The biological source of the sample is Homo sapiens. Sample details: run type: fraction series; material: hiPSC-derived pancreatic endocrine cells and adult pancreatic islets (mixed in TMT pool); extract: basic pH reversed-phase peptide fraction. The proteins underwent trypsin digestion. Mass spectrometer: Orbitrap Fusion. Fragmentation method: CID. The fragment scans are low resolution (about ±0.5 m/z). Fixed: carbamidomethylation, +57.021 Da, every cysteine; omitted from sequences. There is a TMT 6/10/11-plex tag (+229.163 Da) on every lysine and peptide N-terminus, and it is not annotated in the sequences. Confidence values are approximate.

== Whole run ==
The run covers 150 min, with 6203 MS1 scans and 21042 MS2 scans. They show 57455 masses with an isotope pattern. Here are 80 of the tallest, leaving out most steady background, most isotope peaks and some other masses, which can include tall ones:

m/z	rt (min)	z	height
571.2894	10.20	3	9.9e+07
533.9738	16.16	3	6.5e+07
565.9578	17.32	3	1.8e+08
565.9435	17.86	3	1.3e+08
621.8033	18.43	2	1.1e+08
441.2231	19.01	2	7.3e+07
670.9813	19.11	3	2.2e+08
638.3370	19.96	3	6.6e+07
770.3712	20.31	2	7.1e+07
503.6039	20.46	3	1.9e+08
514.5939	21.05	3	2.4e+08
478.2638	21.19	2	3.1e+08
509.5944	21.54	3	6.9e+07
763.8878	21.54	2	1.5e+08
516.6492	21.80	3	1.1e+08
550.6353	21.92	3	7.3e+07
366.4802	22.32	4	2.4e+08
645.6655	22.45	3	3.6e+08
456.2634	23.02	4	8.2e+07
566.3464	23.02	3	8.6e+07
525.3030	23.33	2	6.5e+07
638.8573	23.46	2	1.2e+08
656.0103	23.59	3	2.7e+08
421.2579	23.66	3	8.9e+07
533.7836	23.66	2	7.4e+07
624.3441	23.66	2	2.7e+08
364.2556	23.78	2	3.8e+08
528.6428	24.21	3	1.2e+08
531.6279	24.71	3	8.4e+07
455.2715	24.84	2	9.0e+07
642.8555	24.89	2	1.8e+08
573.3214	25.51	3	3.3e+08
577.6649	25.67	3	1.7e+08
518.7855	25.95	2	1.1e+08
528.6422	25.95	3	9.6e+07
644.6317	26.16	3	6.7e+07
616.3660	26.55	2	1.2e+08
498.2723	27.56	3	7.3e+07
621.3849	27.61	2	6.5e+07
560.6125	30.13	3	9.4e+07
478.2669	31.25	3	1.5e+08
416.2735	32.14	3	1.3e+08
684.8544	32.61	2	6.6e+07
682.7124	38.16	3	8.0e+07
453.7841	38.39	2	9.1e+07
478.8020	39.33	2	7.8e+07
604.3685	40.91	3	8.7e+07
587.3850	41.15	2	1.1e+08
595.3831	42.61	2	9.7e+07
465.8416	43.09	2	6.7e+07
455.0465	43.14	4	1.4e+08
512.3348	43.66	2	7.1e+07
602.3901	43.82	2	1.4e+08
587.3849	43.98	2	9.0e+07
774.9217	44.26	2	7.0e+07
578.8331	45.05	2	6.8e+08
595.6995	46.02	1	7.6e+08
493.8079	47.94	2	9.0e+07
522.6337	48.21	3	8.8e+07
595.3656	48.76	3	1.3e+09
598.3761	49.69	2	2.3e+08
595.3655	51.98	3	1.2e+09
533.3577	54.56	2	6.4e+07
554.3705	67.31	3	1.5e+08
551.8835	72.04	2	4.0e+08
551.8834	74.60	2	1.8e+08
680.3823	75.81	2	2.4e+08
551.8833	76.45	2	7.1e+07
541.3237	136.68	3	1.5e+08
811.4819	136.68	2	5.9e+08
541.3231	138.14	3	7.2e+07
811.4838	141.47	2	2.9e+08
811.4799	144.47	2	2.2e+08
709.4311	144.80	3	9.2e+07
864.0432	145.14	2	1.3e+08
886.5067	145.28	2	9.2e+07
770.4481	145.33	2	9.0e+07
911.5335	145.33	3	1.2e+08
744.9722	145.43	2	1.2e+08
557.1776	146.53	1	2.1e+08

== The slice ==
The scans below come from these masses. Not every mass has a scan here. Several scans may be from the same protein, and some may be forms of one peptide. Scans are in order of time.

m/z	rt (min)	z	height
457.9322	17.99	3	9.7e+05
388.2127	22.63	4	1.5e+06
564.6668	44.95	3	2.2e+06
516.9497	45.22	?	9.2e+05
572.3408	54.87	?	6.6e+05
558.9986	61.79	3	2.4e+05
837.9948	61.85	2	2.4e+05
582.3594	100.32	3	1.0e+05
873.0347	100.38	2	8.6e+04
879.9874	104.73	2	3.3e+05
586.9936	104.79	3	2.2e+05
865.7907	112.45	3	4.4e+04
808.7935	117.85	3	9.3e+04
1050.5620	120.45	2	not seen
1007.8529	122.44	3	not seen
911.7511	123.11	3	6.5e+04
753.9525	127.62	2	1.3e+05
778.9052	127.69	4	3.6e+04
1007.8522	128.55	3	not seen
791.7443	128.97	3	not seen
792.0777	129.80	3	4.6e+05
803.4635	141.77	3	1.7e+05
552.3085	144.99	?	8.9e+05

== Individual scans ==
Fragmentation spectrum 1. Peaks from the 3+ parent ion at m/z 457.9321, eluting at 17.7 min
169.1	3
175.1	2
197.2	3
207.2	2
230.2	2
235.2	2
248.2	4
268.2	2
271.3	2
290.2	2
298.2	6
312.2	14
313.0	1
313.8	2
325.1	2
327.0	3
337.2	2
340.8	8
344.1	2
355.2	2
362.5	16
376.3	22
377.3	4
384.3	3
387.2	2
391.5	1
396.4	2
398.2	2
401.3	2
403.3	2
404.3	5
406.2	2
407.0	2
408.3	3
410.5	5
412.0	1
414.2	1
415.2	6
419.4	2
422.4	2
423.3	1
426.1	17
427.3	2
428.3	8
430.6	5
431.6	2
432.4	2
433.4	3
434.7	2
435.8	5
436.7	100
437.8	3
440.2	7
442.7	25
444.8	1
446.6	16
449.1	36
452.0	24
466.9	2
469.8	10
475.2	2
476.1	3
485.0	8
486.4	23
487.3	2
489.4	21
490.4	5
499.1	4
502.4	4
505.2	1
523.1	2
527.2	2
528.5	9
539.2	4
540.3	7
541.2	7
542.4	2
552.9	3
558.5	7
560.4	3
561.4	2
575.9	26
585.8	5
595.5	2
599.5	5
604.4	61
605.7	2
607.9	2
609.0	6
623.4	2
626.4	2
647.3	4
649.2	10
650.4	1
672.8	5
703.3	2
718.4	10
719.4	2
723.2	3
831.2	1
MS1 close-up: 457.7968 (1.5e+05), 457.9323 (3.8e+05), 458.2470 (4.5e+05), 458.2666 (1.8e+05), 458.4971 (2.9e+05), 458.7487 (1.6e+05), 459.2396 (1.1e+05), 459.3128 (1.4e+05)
First choice: SNAM[+15.9949]PHIK
Chance of being right: 98%
From: Tyrosyl-DNA phosphodiesterase 1 (TDP1, Q9NUW8)
Matched peaks: 442.7 b6²⁺, 452.0 p-H2O³⁺, 376.3 y1, 489.4 y2, 362.5 y4²⁺, 649.2 b4, 528.5 y7²⁺, 490.4 y2 isotope, 502.4 b3, 377.3 y1 isotope, 403.3 a2, 626.4 y3

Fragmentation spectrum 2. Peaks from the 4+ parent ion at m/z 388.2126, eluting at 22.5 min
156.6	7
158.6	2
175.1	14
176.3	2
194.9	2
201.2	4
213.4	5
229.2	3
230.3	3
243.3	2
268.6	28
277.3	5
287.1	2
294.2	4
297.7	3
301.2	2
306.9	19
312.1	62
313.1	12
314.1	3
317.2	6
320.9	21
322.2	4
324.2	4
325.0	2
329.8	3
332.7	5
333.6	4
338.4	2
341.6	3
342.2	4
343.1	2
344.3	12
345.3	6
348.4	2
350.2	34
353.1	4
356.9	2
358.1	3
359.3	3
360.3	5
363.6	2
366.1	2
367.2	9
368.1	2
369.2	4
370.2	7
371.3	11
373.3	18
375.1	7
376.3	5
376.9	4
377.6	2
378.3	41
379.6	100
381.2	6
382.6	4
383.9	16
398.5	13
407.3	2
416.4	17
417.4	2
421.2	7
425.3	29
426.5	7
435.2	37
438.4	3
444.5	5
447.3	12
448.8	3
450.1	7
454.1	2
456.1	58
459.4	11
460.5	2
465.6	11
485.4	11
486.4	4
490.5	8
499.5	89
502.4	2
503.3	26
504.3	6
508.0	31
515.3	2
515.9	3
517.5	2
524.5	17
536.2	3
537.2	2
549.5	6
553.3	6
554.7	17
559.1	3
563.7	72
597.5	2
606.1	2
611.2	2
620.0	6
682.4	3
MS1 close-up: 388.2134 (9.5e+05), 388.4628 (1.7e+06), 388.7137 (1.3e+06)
First choice: SVSHDLEQLHR
Chance of being right: 99%
From: TAF6-like RNA polymerase II p300/CBP-associated factor-associated factor 65 kDa subunit 6L (TAF6L, Q9Y6J9)
Matched peaks: 499.5 b7²⁺, 563.7 b8²⁺, 312.1 y2, 456.1 y7²⁺, 378.3 b5²⁺, 435.2 b6²⁺, 350.2 y8³⁺, 425.3 y3, 503.3 b3, 320.9 b4²⁺, 416.4 b2, 524.5 y8²⁺, 383.9 p-H2O⁴⁺, 175.1 y1, 398.5 y6²⁺, 459.4 b10³⁺, 485.4 b3-H2O, 490.5 b7-H2O²⁺, 426.5 y3 isotope, 553.3 y4, 504.3 b3 isotope, 317.2 b1, 486.4 b3-H2O isotope, 682.4 y5, 417.4 b2 isotope

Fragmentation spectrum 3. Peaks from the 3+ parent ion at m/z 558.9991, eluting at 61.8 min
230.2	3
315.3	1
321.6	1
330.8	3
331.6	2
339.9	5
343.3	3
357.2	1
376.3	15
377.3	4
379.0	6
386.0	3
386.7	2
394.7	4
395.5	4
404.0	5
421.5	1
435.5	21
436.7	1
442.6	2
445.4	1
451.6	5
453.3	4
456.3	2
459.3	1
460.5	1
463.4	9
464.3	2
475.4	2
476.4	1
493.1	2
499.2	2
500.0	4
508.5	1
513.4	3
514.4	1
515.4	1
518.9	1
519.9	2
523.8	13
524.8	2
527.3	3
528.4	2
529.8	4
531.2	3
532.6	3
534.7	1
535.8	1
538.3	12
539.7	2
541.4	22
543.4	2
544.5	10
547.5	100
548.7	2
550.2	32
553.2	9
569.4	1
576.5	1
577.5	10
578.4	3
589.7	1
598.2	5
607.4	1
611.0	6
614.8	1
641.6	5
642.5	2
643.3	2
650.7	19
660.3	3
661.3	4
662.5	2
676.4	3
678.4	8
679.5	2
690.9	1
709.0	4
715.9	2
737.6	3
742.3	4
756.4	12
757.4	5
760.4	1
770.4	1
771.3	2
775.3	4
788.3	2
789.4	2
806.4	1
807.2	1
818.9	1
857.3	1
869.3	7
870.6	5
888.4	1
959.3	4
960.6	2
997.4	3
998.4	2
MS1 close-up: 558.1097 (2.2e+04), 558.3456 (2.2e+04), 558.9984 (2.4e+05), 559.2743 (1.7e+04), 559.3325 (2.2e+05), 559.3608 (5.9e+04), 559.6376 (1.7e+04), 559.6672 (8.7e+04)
First choice: VALQDLQTNSK
Chance of being right: 99%
From: TAF6-like RNA polymerase II p300/CBP-associated factor-associated factor 65 kDa subunit 6L (TAF6L, Q9Y6J9)
Matched peaks: 550.2 b8²⁺, 435.5 b6²⁺, 650.7 b10²⁺, 376.3 y1, 756.4 b5, 577.5 y3, 463.4 y2, 553.2 p-H2O³⁺, 678.4 y4, 757.4 b5 isotope, 404.0 y5²⁺, 377.3 y1 isotope, 578.4 y3 isotope, 513.4 b3, 679.5 y4 isotope, 464.3 y2 isotope, 514.4 b3 isotope

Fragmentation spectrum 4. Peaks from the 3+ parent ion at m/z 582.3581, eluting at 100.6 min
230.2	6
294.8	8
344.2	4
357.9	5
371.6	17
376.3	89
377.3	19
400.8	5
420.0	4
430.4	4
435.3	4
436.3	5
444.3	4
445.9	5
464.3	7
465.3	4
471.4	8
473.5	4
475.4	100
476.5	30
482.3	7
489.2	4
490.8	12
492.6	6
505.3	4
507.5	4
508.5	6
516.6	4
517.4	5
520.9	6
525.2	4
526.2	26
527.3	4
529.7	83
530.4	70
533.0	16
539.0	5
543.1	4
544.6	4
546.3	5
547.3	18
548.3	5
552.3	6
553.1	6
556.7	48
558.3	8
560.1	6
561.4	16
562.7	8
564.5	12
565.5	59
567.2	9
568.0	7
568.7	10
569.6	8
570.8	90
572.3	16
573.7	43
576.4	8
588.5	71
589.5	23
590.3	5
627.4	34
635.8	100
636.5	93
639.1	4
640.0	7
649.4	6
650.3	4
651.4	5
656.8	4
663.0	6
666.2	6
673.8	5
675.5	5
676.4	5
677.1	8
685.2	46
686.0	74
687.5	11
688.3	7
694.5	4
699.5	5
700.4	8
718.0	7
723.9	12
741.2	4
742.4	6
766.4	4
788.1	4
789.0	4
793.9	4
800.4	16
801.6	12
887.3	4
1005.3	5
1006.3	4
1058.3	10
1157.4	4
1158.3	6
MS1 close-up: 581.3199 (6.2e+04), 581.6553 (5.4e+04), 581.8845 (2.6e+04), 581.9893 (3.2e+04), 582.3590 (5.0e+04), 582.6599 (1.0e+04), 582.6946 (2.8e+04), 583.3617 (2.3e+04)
First choice: NTLELSNGVIVK
Chance of being right: 99%
From: Apolipoprotein B-100 (APOB, P04114)
Matched peaks: 475.4 y2, 635.8 b10²⁺, 376.3 y1, 529.7 b8²⁺ or y8²⁺, 588.5 y3, 685.2 b11²⁺, 476.5 y2 isotope, 589.5 y3 isotope, 377.3 y1 isotope, 800.4 b5, 687.5 y4 or b4, 576.4 p-H2O³⁺, 558.3 b3, 473.5 y7²⁺

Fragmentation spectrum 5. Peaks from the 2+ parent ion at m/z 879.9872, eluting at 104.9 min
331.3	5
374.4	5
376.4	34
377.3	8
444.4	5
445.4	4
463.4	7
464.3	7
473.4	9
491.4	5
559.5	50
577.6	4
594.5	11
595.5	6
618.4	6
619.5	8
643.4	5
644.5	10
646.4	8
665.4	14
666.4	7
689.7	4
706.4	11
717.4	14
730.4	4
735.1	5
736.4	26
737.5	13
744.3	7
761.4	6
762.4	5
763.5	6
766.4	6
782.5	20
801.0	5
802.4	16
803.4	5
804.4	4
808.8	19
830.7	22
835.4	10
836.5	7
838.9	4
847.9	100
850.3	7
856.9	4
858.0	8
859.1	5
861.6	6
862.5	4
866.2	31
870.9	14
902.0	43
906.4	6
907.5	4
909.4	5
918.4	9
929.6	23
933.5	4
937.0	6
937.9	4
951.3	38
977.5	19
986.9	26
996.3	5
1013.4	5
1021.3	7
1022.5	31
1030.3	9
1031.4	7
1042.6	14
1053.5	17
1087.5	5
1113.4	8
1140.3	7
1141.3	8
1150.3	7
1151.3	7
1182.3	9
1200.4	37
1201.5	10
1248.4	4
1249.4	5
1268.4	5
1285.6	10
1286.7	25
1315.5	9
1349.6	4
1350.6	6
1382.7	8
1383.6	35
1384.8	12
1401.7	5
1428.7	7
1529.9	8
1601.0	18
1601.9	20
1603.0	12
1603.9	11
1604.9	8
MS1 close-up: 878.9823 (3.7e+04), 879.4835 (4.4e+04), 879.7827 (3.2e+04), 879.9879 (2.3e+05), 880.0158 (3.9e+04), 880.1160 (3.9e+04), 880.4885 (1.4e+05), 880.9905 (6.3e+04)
First choice: TLDSALFYQDK
Chance of being right: 99%
From: Ubiquitin carboxyl-terminal hydrolase 24 (USP24, Q9UPU5)
Matched peaks: 559.5 b3, 1200.4 y8, 1383.6 b10, 376.4 y1, 929.6 y5, 830.7 b6, 782.5 y4, 977.5 b7, 870.9 p-H2O²⁺, 717.4 b5, 1042.6 y6, 1201.5 y8 isotope, 473.4 y2-H2O, 1315.5 y9, 646.4 b4, 377.3 y1 isotope, 619.5 y3, 1428.7 y10, 618.4 a4, 491.4 y2, 331.3 b1, 444.4 b2

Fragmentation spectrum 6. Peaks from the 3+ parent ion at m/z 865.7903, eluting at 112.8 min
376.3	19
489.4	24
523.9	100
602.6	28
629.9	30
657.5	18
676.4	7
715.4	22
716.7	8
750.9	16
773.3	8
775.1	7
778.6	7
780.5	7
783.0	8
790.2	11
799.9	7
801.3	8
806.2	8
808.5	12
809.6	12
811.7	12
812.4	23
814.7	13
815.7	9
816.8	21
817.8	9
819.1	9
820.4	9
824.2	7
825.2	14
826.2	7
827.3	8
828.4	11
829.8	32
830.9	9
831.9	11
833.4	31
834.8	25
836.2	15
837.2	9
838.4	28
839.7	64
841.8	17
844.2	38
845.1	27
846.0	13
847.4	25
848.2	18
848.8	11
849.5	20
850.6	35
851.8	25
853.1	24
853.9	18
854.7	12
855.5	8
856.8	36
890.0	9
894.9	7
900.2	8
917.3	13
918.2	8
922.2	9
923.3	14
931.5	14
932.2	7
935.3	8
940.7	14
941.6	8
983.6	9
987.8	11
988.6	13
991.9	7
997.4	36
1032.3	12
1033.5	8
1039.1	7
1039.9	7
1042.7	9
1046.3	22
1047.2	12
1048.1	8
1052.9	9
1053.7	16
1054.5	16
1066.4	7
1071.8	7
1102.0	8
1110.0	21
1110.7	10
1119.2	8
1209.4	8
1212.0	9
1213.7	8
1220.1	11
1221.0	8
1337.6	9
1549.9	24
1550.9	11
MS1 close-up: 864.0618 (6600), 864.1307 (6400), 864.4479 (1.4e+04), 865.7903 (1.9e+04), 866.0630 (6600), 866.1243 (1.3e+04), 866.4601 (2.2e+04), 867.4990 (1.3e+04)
First choice: ERSESLDPDSSMDTTLILK
Chance of being right: 99%
From: Centrosomal protein of 170 kDa (CEP170, Q5SW79)
Matched peaks: 523.9 b7²⁺, 839.7 b13²⁺, 997.4 b16²⁺ or y16²⁺, 833.4 y13²⁺, 629.9 b9²⁺, 602.6 y3, 489.4 y2, 1549.9 y12, 816.8 y5, 376.3 y1, 931.5 b6, 988.6 b16-H2O²⁺ or y16-H2O²⁺, 1550.9 y12 isotope, 817.8 y5 isotope, 1119.2 y18²⁺, 716.7 b11²⁺, 773.3 b12-H2O²⁺, 824.2 y13-H2O²⁺, 932.2 b15-H2O²⁺

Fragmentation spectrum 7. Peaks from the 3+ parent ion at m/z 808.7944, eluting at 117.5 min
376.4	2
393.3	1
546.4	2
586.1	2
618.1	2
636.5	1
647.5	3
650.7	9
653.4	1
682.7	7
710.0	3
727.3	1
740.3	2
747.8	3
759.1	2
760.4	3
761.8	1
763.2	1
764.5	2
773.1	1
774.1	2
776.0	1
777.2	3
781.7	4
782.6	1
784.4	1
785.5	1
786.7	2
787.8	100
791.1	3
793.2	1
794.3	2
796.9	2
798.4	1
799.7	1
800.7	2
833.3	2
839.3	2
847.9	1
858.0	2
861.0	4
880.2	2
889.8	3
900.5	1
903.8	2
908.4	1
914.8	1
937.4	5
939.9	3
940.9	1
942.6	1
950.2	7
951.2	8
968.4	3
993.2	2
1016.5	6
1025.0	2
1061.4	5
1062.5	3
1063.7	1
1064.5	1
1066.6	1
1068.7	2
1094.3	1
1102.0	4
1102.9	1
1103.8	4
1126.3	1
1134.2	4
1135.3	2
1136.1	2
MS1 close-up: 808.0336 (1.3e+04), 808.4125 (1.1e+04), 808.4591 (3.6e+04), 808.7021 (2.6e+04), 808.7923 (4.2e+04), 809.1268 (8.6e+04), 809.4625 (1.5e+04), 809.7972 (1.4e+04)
First choice: M[+15.9949]LEEKEEPGFLTGLK
Chance of being right: 90%
From: Probable E3 ubiquitin-protein ligase HECTD4 (HECTD4, Q9Y4D8)
Matched peaks: 939.9 b12²⁺, 647.5 y4, 760.4 y5, 546.4 y3

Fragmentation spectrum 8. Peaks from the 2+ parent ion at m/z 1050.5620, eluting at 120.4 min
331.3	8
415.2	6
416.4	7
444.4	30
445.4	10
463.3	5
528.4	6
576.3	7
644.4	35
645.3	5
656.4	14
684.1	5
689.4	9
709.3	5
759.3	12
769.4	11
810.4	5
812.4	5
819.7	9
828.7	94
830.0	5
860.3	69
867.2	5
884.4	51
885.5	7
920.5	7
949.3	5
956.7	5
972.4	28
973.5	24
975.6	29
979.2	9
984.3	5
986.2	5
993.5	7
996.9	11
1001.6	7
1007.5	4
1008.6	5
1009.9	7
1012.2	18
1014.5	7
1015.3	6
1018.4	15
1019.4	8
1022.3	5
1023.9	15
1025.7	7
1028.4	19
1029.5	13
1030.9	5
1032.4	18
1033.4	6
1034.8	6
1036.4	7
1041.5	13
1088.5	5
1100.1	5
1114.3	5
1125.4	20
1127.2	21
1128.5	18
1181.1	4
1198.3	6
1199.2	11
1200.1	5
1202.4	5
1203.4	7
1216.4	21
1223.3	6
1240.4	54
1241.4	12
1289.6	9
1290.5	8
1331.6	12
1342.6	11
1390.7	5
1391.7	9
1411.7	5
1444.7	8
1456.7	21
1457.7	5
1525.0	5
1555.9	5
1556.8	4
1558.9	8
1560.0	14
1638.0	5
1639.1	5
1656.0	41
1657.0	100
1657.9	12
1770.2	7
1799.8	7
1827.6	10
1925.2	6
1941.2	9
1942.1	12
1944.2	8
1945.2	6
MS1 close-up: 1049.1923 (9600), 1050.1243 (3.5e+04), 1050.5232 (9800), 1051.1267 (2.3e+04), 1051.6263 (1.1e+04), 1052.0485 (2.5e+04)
First choice: ANLQIDQIN[+0.9840]TDLNLER
Chance of being right: 99%
From: Myosin-9 (MYH9, P35579)
Matched peaks: 860.3 y7, 1240.4 b9, 884.4 b6, 644.4 y5, 975.6 y8, 1216.4 y10, 1456.7 b11, 1125.4 b8, 656.4 b4, 1041.5 p-H2O²⁺, 1241.4 b9 isotope, 1331.6 y11, 759.3 y6, 769.4 b5, 1444.7 y12, 885.5 b6 isotope, 1799.8 y15, 415.2 b2, 1457.7 b11 isotope, 1088.5 y9, 645.3 y5 isotope, 984.3 a7

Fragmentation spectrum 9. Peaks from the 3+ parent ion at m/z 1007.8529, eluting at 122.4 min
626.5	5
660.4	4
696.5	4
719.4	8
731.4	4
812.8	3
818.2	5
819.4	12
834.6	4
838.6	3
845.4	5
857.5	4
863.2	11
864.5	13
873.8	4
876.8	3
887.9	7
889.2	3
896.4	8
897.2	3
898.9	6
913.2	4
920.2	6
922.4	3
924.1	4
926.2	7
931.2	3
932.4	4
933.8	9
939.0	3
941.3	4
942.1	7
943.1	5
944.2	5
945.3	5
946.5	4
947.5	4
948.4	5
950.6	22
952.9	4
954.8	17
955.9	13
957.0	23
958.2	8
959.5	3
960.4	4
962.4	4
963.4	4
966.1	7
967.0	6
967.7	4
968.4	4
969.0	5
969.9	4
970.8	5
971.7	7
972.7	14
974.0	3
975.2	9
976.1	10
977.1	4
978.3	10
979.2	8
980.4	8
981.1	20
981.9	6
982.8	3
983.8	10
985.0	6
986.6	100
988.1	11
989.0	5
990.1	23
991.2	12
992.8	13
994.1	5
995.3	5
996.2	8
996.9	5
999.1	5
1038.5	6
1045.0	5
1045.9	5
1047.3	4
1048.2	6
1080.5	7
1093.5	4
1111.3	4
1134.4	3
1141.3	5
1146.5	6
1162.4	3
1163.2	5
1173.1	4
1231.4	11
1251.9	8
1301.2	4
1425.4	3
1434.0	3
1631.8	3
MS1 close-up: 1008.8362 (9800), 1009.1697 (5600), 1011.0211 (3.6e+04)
First choice: KGPPLGGGEGEAESADTM[+15.9949]PFVMLTR
Chance of being right: 80%
Lower-ranked matches: KGPPLGGGEGEAESADTMPFVM[+15.9949]LTR - 10%
Localization is not certain.
From: Regulator of nonsense transcripts 2 (UPF2, Q9HAU5)
Matched peaks (top candidate): 950.6 y17²⁺, 819.4 b13²⁺, 863.2 b14²⁺ or y7, 719.4 b11²⁺, 838.6 b4

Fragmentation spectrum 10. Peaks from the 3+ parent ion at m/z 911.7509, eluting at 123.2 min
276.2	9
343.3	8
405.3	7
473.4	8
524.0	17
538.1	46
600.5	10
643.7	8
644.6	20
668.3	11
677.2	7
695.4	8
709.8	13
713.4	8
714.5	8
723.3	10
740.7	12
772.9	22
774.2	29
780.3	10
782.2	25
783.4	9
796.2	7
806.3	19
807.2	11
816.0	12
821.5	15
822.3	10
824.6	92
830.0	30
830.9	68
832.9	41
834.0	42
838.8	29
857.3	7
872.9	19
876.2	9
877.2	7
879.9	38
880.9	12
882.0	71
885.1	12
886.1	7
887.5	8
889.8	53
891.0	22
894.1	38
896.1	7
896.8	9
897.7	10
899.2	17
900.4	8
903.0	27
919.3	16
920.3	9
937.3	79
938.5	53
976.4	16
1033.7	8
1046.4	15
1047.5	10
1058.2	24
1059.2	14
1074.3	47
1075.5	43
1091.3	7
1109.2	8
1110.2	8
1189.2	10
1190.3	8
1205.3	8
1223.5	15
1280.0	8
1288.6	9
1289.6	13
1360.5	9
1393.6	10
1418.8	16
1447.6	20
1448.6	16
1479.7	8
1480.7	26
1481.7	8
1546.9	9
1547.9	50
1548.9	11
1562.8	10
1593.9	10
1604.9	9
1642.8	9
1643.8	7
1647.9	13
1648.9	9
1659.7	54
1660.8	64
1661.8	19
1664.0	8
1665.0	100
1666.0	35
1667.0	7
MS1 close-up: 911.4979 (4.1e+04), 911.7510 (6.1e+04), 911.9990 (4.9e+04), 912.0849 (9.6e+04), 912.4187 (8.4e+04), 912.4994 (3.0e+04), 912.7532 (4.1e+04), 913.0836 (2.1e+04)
First choice: GSYWTLHPDSGNMFENGCYLR
Chance of being right: 99%
From: Hepatocyte nuclear factor 3-alpha (FOXA1, P55317)
Matched peaks: 937.3 b6, 1660.8 y14 isotope, 1659.7 y14, 938.5 b6 isotope, 1074.3 b7, 538.1 b7²⁺, 838.8 b13²⁺, 903.0 b14-H2O²⁺, 782.2 y6, 1058.2 y8, 772.9 b12²⁺ or y13-H2O²⁺, 1447.6 y12, 806.3 b5-H2O, 899.2 y15²⁺, 1448.6 y12 isotope, 919.3 b6-H2O, 976.4 b15²⁺, 1223.5 b19²⁺, 1059.2 y8 isotope, 668.3 y5, 807.2 b5-H2O isotope, 1189.2 y9, 723.3 b4, 783.4 y6 isotope, 1360.5 y11, 920.3 b6-H2O isotope, 1280.0 b20²⁺, 1190.3 y9 isotope, 1033.7 b16²⁺, 796.2 a5

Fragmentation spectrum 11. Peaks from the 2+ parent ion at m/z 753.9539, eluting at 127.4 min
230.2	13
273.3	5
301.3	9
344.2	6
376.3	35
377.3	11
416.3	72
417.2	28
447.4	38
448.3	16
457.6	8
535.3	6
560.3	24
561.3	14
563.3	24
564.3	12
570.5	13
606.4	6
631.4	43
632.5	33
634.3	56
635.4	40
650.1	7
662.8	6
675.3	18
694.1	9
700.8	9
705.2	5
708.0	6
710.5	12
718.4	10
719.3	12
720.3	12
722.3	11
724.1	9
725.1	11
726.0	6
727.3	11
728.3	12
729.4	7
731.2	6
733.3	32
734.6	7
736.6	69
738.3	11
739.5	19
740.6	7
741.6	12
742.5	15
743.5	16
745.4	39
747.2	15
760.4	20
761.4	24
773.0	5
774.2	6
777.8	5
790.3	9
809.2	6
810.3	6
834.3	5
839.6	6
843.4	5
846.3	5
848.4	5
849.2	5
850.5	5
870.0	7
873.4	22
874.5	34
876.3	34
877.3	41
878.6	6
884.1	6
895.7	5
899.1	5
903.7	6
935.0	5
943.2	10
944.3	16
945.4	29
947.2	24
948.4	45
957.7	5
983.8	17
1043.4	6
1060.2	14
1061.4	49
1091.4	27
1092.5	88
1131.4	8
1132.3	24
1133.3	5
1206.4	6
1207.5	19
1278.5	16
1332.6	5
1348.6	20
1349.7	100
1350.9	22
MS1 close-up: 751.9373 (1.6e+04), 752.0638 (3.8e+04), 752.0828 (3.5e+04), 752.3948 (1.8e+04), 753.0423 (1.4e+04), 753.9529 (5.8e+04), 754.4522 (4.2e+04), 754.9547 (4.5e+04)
First choice: ADFAIEALAK
Chance of being right: 90%
Lower-ranked matches: ADFALEALAK - 5%
These differ only by I and L, which have the same mass.
From: Myosin-9 (MYH9, P35579) (or a close relative)
Matched peaks (top candidate): 416.3 b2, 634.3 b4, 631.4 y4, 745.4 p-H2O²⁺, 447.4 y2, 376.3 y1, 417.2 b2 isotope, 563.3 b3, 560.3 y3, 873.4 y6, 760.4 y5, 742.5 y5-H2O, 564.3 b3 isotope, 377.3 y1 isotope, 301.3 b1, 606.4 a4, 535.3 a3, 273.3 a1

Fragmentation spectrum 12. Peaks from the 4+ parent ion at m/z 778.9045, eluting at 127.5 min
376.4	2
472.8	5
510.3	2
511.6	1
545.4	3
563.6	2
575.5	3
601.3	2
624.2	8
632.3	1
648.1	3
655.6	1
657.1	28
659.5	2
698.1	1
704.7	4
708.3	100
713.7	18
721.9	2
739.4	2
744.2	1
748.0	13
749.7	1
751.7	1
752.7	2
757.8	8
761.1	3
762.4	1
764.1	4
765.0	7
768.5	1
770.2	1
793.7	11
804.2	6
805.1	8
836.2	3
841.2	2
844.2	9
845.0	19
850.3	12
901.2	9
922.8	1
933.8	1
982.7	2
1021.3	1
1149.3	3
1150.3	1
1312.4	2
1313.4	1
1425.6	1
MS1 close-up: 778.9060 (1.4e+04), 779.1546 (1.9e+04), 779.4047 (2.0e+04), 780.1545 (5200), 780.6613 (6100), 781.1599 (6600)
First choice: TTLSN[+0.9840]GGCQYLCLPAPQINPHSPK
Chance of being right: 90%
From: Low-density lipoprotein receptor (LDLR, P01130)
Matched peaks: 708.3 y11²⁺, 657.1 b10²⁺, 845.0 y13²⁺, 713.7 b11²⁺, 850.3 b13²⁺, 793.7 b12²⁺, 901.2 y14²⁺, 804.2 b6, 1149.3 b9, 545.4 b3, 1150.3 b9 isotope

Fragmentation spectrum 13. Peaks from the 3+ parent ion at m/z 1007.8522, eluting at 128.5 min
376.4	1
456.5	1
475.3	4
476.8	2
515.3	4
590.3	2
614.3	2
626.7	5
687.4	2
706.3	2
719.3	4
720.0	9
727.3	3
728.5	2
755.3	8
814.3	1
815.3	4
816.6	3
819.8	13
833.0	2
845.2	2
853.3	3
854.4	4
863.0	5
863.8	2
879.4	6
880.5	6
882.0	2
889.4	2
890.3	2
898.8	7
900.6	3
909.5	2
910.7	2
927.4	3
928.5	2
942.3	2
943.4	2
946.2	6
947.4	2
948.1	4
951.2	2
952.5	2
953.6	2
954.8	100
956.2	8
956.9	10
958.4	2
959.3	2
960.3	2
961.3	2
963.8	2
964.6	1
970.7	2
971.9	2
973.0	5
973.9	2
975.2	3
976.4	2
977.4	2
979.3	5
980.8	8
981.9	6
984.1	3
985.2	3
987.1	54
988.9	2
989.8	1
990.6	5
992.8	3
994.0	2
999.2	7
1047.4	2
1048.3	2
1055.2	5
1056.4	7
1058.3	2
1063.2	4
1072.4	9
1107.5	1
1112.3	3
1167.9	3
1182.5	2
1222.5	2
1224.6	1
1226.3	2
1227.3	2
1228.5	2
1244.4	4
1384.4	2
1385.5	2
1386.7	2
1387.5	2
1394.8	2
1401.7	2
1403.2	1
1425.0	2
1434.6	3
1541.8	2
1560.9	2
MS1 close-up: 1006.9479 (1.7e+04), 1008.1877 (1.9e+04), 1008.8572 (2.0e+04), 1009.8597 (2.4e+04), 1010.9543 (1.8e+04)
First choice: KGPPLGGGEGEAESADTMPFVM[+15.9949]LTR
Chance of being right: 75%
Lower-ranked matches: KGPPLGGGEGEAESADTM[+15.9949]PFVMLTR - 15%
Localization is not certain.
From: Regulator of nonsense transcripts 2 (UPF2, Q9HAU5)
Matched peaks (top candidate): 819.8 b13²⁺, 1072.4 b18²⁺, 980.8 a6, 956.2 b16²⁺, 879.4 y7, 863.0 b14²⁺, 990.6 b6-H2O

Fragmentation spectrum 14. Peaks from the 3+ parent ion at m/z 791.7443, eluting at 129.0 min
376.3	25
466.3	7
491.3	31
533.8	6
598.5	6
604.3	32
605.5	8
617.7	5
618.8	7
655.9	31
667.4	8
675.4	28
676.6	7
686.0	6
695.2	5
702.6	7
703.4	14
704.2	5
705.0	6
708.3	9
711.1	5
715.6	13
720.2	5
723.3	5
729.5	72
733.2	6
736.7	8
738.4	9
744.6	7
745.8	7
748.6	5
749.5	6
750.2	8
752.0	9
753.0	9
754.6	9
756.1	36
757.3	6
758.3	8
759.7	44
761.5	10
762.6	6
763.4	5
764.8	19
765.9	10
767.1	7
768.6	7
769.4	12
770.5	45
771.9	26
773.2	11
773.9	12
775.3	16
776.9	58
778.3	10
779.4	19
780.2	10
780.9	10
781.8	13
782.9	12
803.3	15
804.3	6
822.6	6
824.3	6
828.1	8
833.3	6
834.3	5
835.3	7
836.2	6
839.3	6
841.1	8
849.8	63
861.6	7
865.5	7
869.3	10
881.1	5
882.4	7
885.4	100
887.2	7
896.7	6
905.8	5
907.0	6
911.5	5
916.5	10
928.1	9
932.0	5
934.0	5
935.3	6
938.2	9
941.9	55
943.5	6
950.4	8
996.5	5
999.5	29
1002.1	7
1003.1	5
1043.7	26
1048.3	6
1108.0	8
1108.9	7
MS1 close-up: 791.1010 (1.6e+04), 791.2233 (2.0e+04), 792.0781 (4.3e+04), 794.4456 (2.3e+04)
First choice: HVPCVEDEDFIQALDK
Chance of being right: 99%
From: Regulator of nonsense transcripts 2 (UPF2, Q9HAU5)
Matched peaks: 885.4 b13²⁺, 729.5 b10²⁺, 849.8 b12²⁺, 941.9 b14²⁺, 604.3 y3, 655.9 b9²⁺, 491.3 y2, 999.5 b15²⁺, 675.4 y4, 376.3 y1, 803.3 y5, 916.5 y6, 841.1 b12-H2O²⁺, 605.5 y3 isotope, 676.6 y4 isotope, 466.3 b2, 804.3 y5 isotope, 723.3 b4

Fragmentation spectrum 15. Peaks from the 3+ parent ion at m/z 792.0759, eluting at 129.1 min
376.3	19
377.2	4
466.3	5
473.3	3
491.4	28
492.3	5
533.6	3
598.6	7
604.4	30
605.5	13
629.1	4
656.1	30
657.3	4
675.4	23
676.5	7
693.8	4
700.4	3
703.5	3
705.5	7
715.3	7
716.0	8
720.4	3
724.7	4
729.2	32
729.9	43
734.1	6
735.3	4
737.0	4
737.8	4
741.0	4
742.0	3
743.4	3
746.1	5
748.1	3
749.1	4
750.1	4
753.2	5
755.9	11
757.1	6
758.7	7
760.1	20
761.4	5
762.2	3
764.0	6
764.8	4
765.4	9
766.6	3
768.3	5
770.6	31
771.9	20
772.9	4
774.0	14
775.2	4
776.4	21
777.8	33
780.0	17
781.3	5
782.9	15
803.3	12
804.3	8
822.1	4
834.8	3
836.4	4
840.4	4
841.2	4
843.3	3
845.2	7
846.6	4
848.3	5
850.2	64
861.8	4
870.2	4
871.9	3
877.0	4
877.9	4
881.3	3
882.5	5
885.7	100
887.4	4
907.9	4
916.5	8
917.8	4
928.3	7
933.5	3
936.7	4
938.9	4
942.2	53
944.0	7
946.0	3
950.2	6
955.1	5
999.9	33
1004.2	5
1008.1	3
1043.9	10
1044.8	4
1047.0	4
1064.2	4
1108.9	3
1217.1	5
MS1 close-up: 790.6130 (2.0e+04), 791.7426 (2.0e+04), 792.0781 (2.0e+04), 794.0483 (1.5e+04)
First choice: HVPCVEDEDFIQALDK as its M+1 isotope
Chance of being right: 70%
Lower-ranked matches: HVPCVEDEDFIQ[+0.9840]ALDK - 15%
Either deamidation, or the instrument picked a heavier isotope.
From: Regulator of nonsense transcripts 2 (UPF2, Q9HAU5)
Matched peaks (top candidate): 885.7 b13²⁺, 850.2 b12²⁺, 942.2 b14²⁺, 999.9 b15²⁺, 729.2 b10²⁺, 604.4 y3, 656.1 b9²⁺, 491.4 y2, 675.4 y4, 776.4 y11²⁺, 376.3 y1, 605.5 y3 isotope, 803.3 y5, 916.5 y6, 676.5 y4 isotope, 492.3 y2 isotope, 466.3 b2, 377.2 y1 isotope, 473.3 y2-H2O

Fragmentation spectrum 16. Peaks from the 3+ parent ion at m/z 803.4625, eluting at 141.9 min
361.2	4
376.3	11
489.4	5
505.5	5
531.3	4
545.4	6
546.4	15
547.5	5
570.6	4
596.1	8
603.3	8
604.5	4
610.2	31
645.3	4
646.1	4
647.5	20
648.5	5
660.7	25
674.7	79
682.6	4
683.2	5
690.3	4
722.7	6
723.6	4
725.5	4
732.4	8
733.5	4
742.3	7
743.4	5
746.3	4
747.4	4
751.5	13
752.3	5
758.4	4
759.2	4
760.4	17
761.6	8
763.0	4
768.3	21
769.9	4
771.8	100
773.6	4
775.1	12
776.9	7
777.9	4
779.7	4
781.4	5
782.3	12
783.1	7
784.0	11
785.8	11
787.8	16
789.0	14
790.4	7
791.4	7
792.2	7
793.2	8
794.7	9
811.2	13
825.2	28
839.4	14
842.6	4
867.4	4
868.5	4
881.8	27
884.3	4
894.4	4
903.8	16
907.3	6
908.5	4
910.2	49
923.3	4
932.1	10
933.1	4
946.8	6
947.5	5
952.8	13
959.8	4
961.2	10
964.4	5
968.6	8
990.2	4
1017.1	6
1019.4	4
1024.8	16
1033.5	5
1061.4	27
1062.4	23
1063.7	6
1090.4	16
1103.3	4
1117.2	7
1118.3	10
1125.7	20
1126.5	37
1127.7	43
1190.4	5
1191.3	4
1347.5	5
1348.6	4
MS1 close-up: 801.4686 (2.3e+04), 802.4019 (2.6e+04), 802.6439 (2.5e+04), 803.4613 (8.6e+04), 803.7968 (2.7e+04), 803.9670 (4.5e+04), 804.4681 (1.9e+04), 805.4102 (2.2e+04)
Relative to scan 7, this peptide measures about 16.00 Da lighter. The peaks in common include scan 7's y3, y4 and y5. Shifted by that mass, divided by the ion's charge: scan 7's b12²⁺ to 932.1.
First choice: MLEEKEEPGFLTGLK
Chance of being right: 99%
From: Probable E3 ubiquitin-protein ligase HECTD4 (HECTD4, Q9Y4D8)
Matched peaks: 674.7 b7²⁺, 610.2 b6²⁺, 825.2 b10²⁺, 881.8 b11²⁺, 660.7 y10²⁺, 647.5 y4, 760.4 y5, 903.8 y12²⁺, 1024.8 y14²⁺, 546.4 y3, 839.4 y11²⁺, 751.5 b9²⁺, 376.3 y1, 932.1 b12²⁺, 596.1 y9²⁺, 732.4 b4, 603.3 b3, 1017.1 b14²⁺, 964.4 y7, 1347.5 b7, 648.5 y4 isotope, 489.4 y2, 547.5 y3 isotope, 1348.6 b7 isotope, 361.2 b1, 531.3 y8²⁺, 733.5 b4 isotope

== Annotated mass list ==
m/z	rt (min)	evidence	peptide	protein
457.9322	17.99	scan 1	SNAM[+15.9949]PHIK	TDP1
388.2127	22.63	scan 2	SVSHDLEQLHR	TAF6L
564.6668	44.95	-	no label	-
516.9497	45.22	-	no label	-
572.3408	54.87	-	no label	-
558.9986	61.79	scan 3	VALQDLQTNSK	TAF6L
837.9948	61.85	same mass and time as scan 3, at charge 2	VALQDLQTNSK	TAF6L
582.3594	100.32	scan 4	NTLELSNGVIVK	APOB
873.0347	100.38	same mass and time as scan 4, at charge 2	NTLELSNGVIVK	APOB
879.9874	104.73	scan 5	TLDSALFYQDK	USP24
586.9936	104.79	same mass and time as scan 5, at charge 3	TLDSALFYQDK	USP24
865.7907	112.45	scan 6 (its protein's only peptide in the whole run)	ERSESLDPDSSMDTTLILK	CEP170 (rests on one peptide)
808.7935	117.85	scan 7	M[+15.9949]LEEKEEPGFLTGLK	HECTD4
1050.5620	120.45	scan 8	ANLQIDQIN[+0.9840]TDLNLER	MYH9
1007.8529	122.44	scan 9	KGPPLGGGEGEAESADTM[+15.9949]PFVMLTR (site uncertain)	UPF2
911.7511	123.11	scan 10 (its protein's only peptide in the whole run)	GSYWTLHPDSGNMFENGCYLR	FOXA1 (rests on one peptide)
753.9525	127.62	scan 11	ADFAIEALAK	MYH9 (or a close relative)
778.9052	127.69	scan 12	TTLSN[+0.9840]GGCQYLCLPAPQINPHSPK	LDLR
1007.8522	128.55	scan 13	KGPPLGGGEGEAESADTMPFVM[+15.9949]LTR (site uncertain)	UPF2
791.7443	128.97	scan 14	HVPCVEDEDFIQALDK	UPF2
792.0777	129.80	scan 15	HVPCVEDEDFIQALDK as its M+1 isotope (uncertain)	UPF2
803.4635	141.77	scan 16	MLEEKEEPGFLTGLK	HECTD4
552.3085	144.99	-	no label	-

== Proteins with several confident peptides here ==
- Scans 2 and 3: 2 peptides of TAF6-like RNA polymerase II p300/CBP-associated factor-associated factor 65 kDa subunit 6L (TAF6L, Q9Y6J9). These scans cover residues 178-188 and 205-215 of its 622 residues.
- Scans 8 and 11: 2 peptides of Myosin-9 (MYH9, P35579). These scans cover residues 410-419 and 1755-1770 of its 1960 residues. 1 of the peptides could also come from a close relative.
- Scans 9, 13, 14 and 15: 2 peptides of Regulator of nonsense transcripts 2 (UPF2, Q9HAU5). These scans cover residues 1104-1119 and 1152-1176 of its 1272 residues.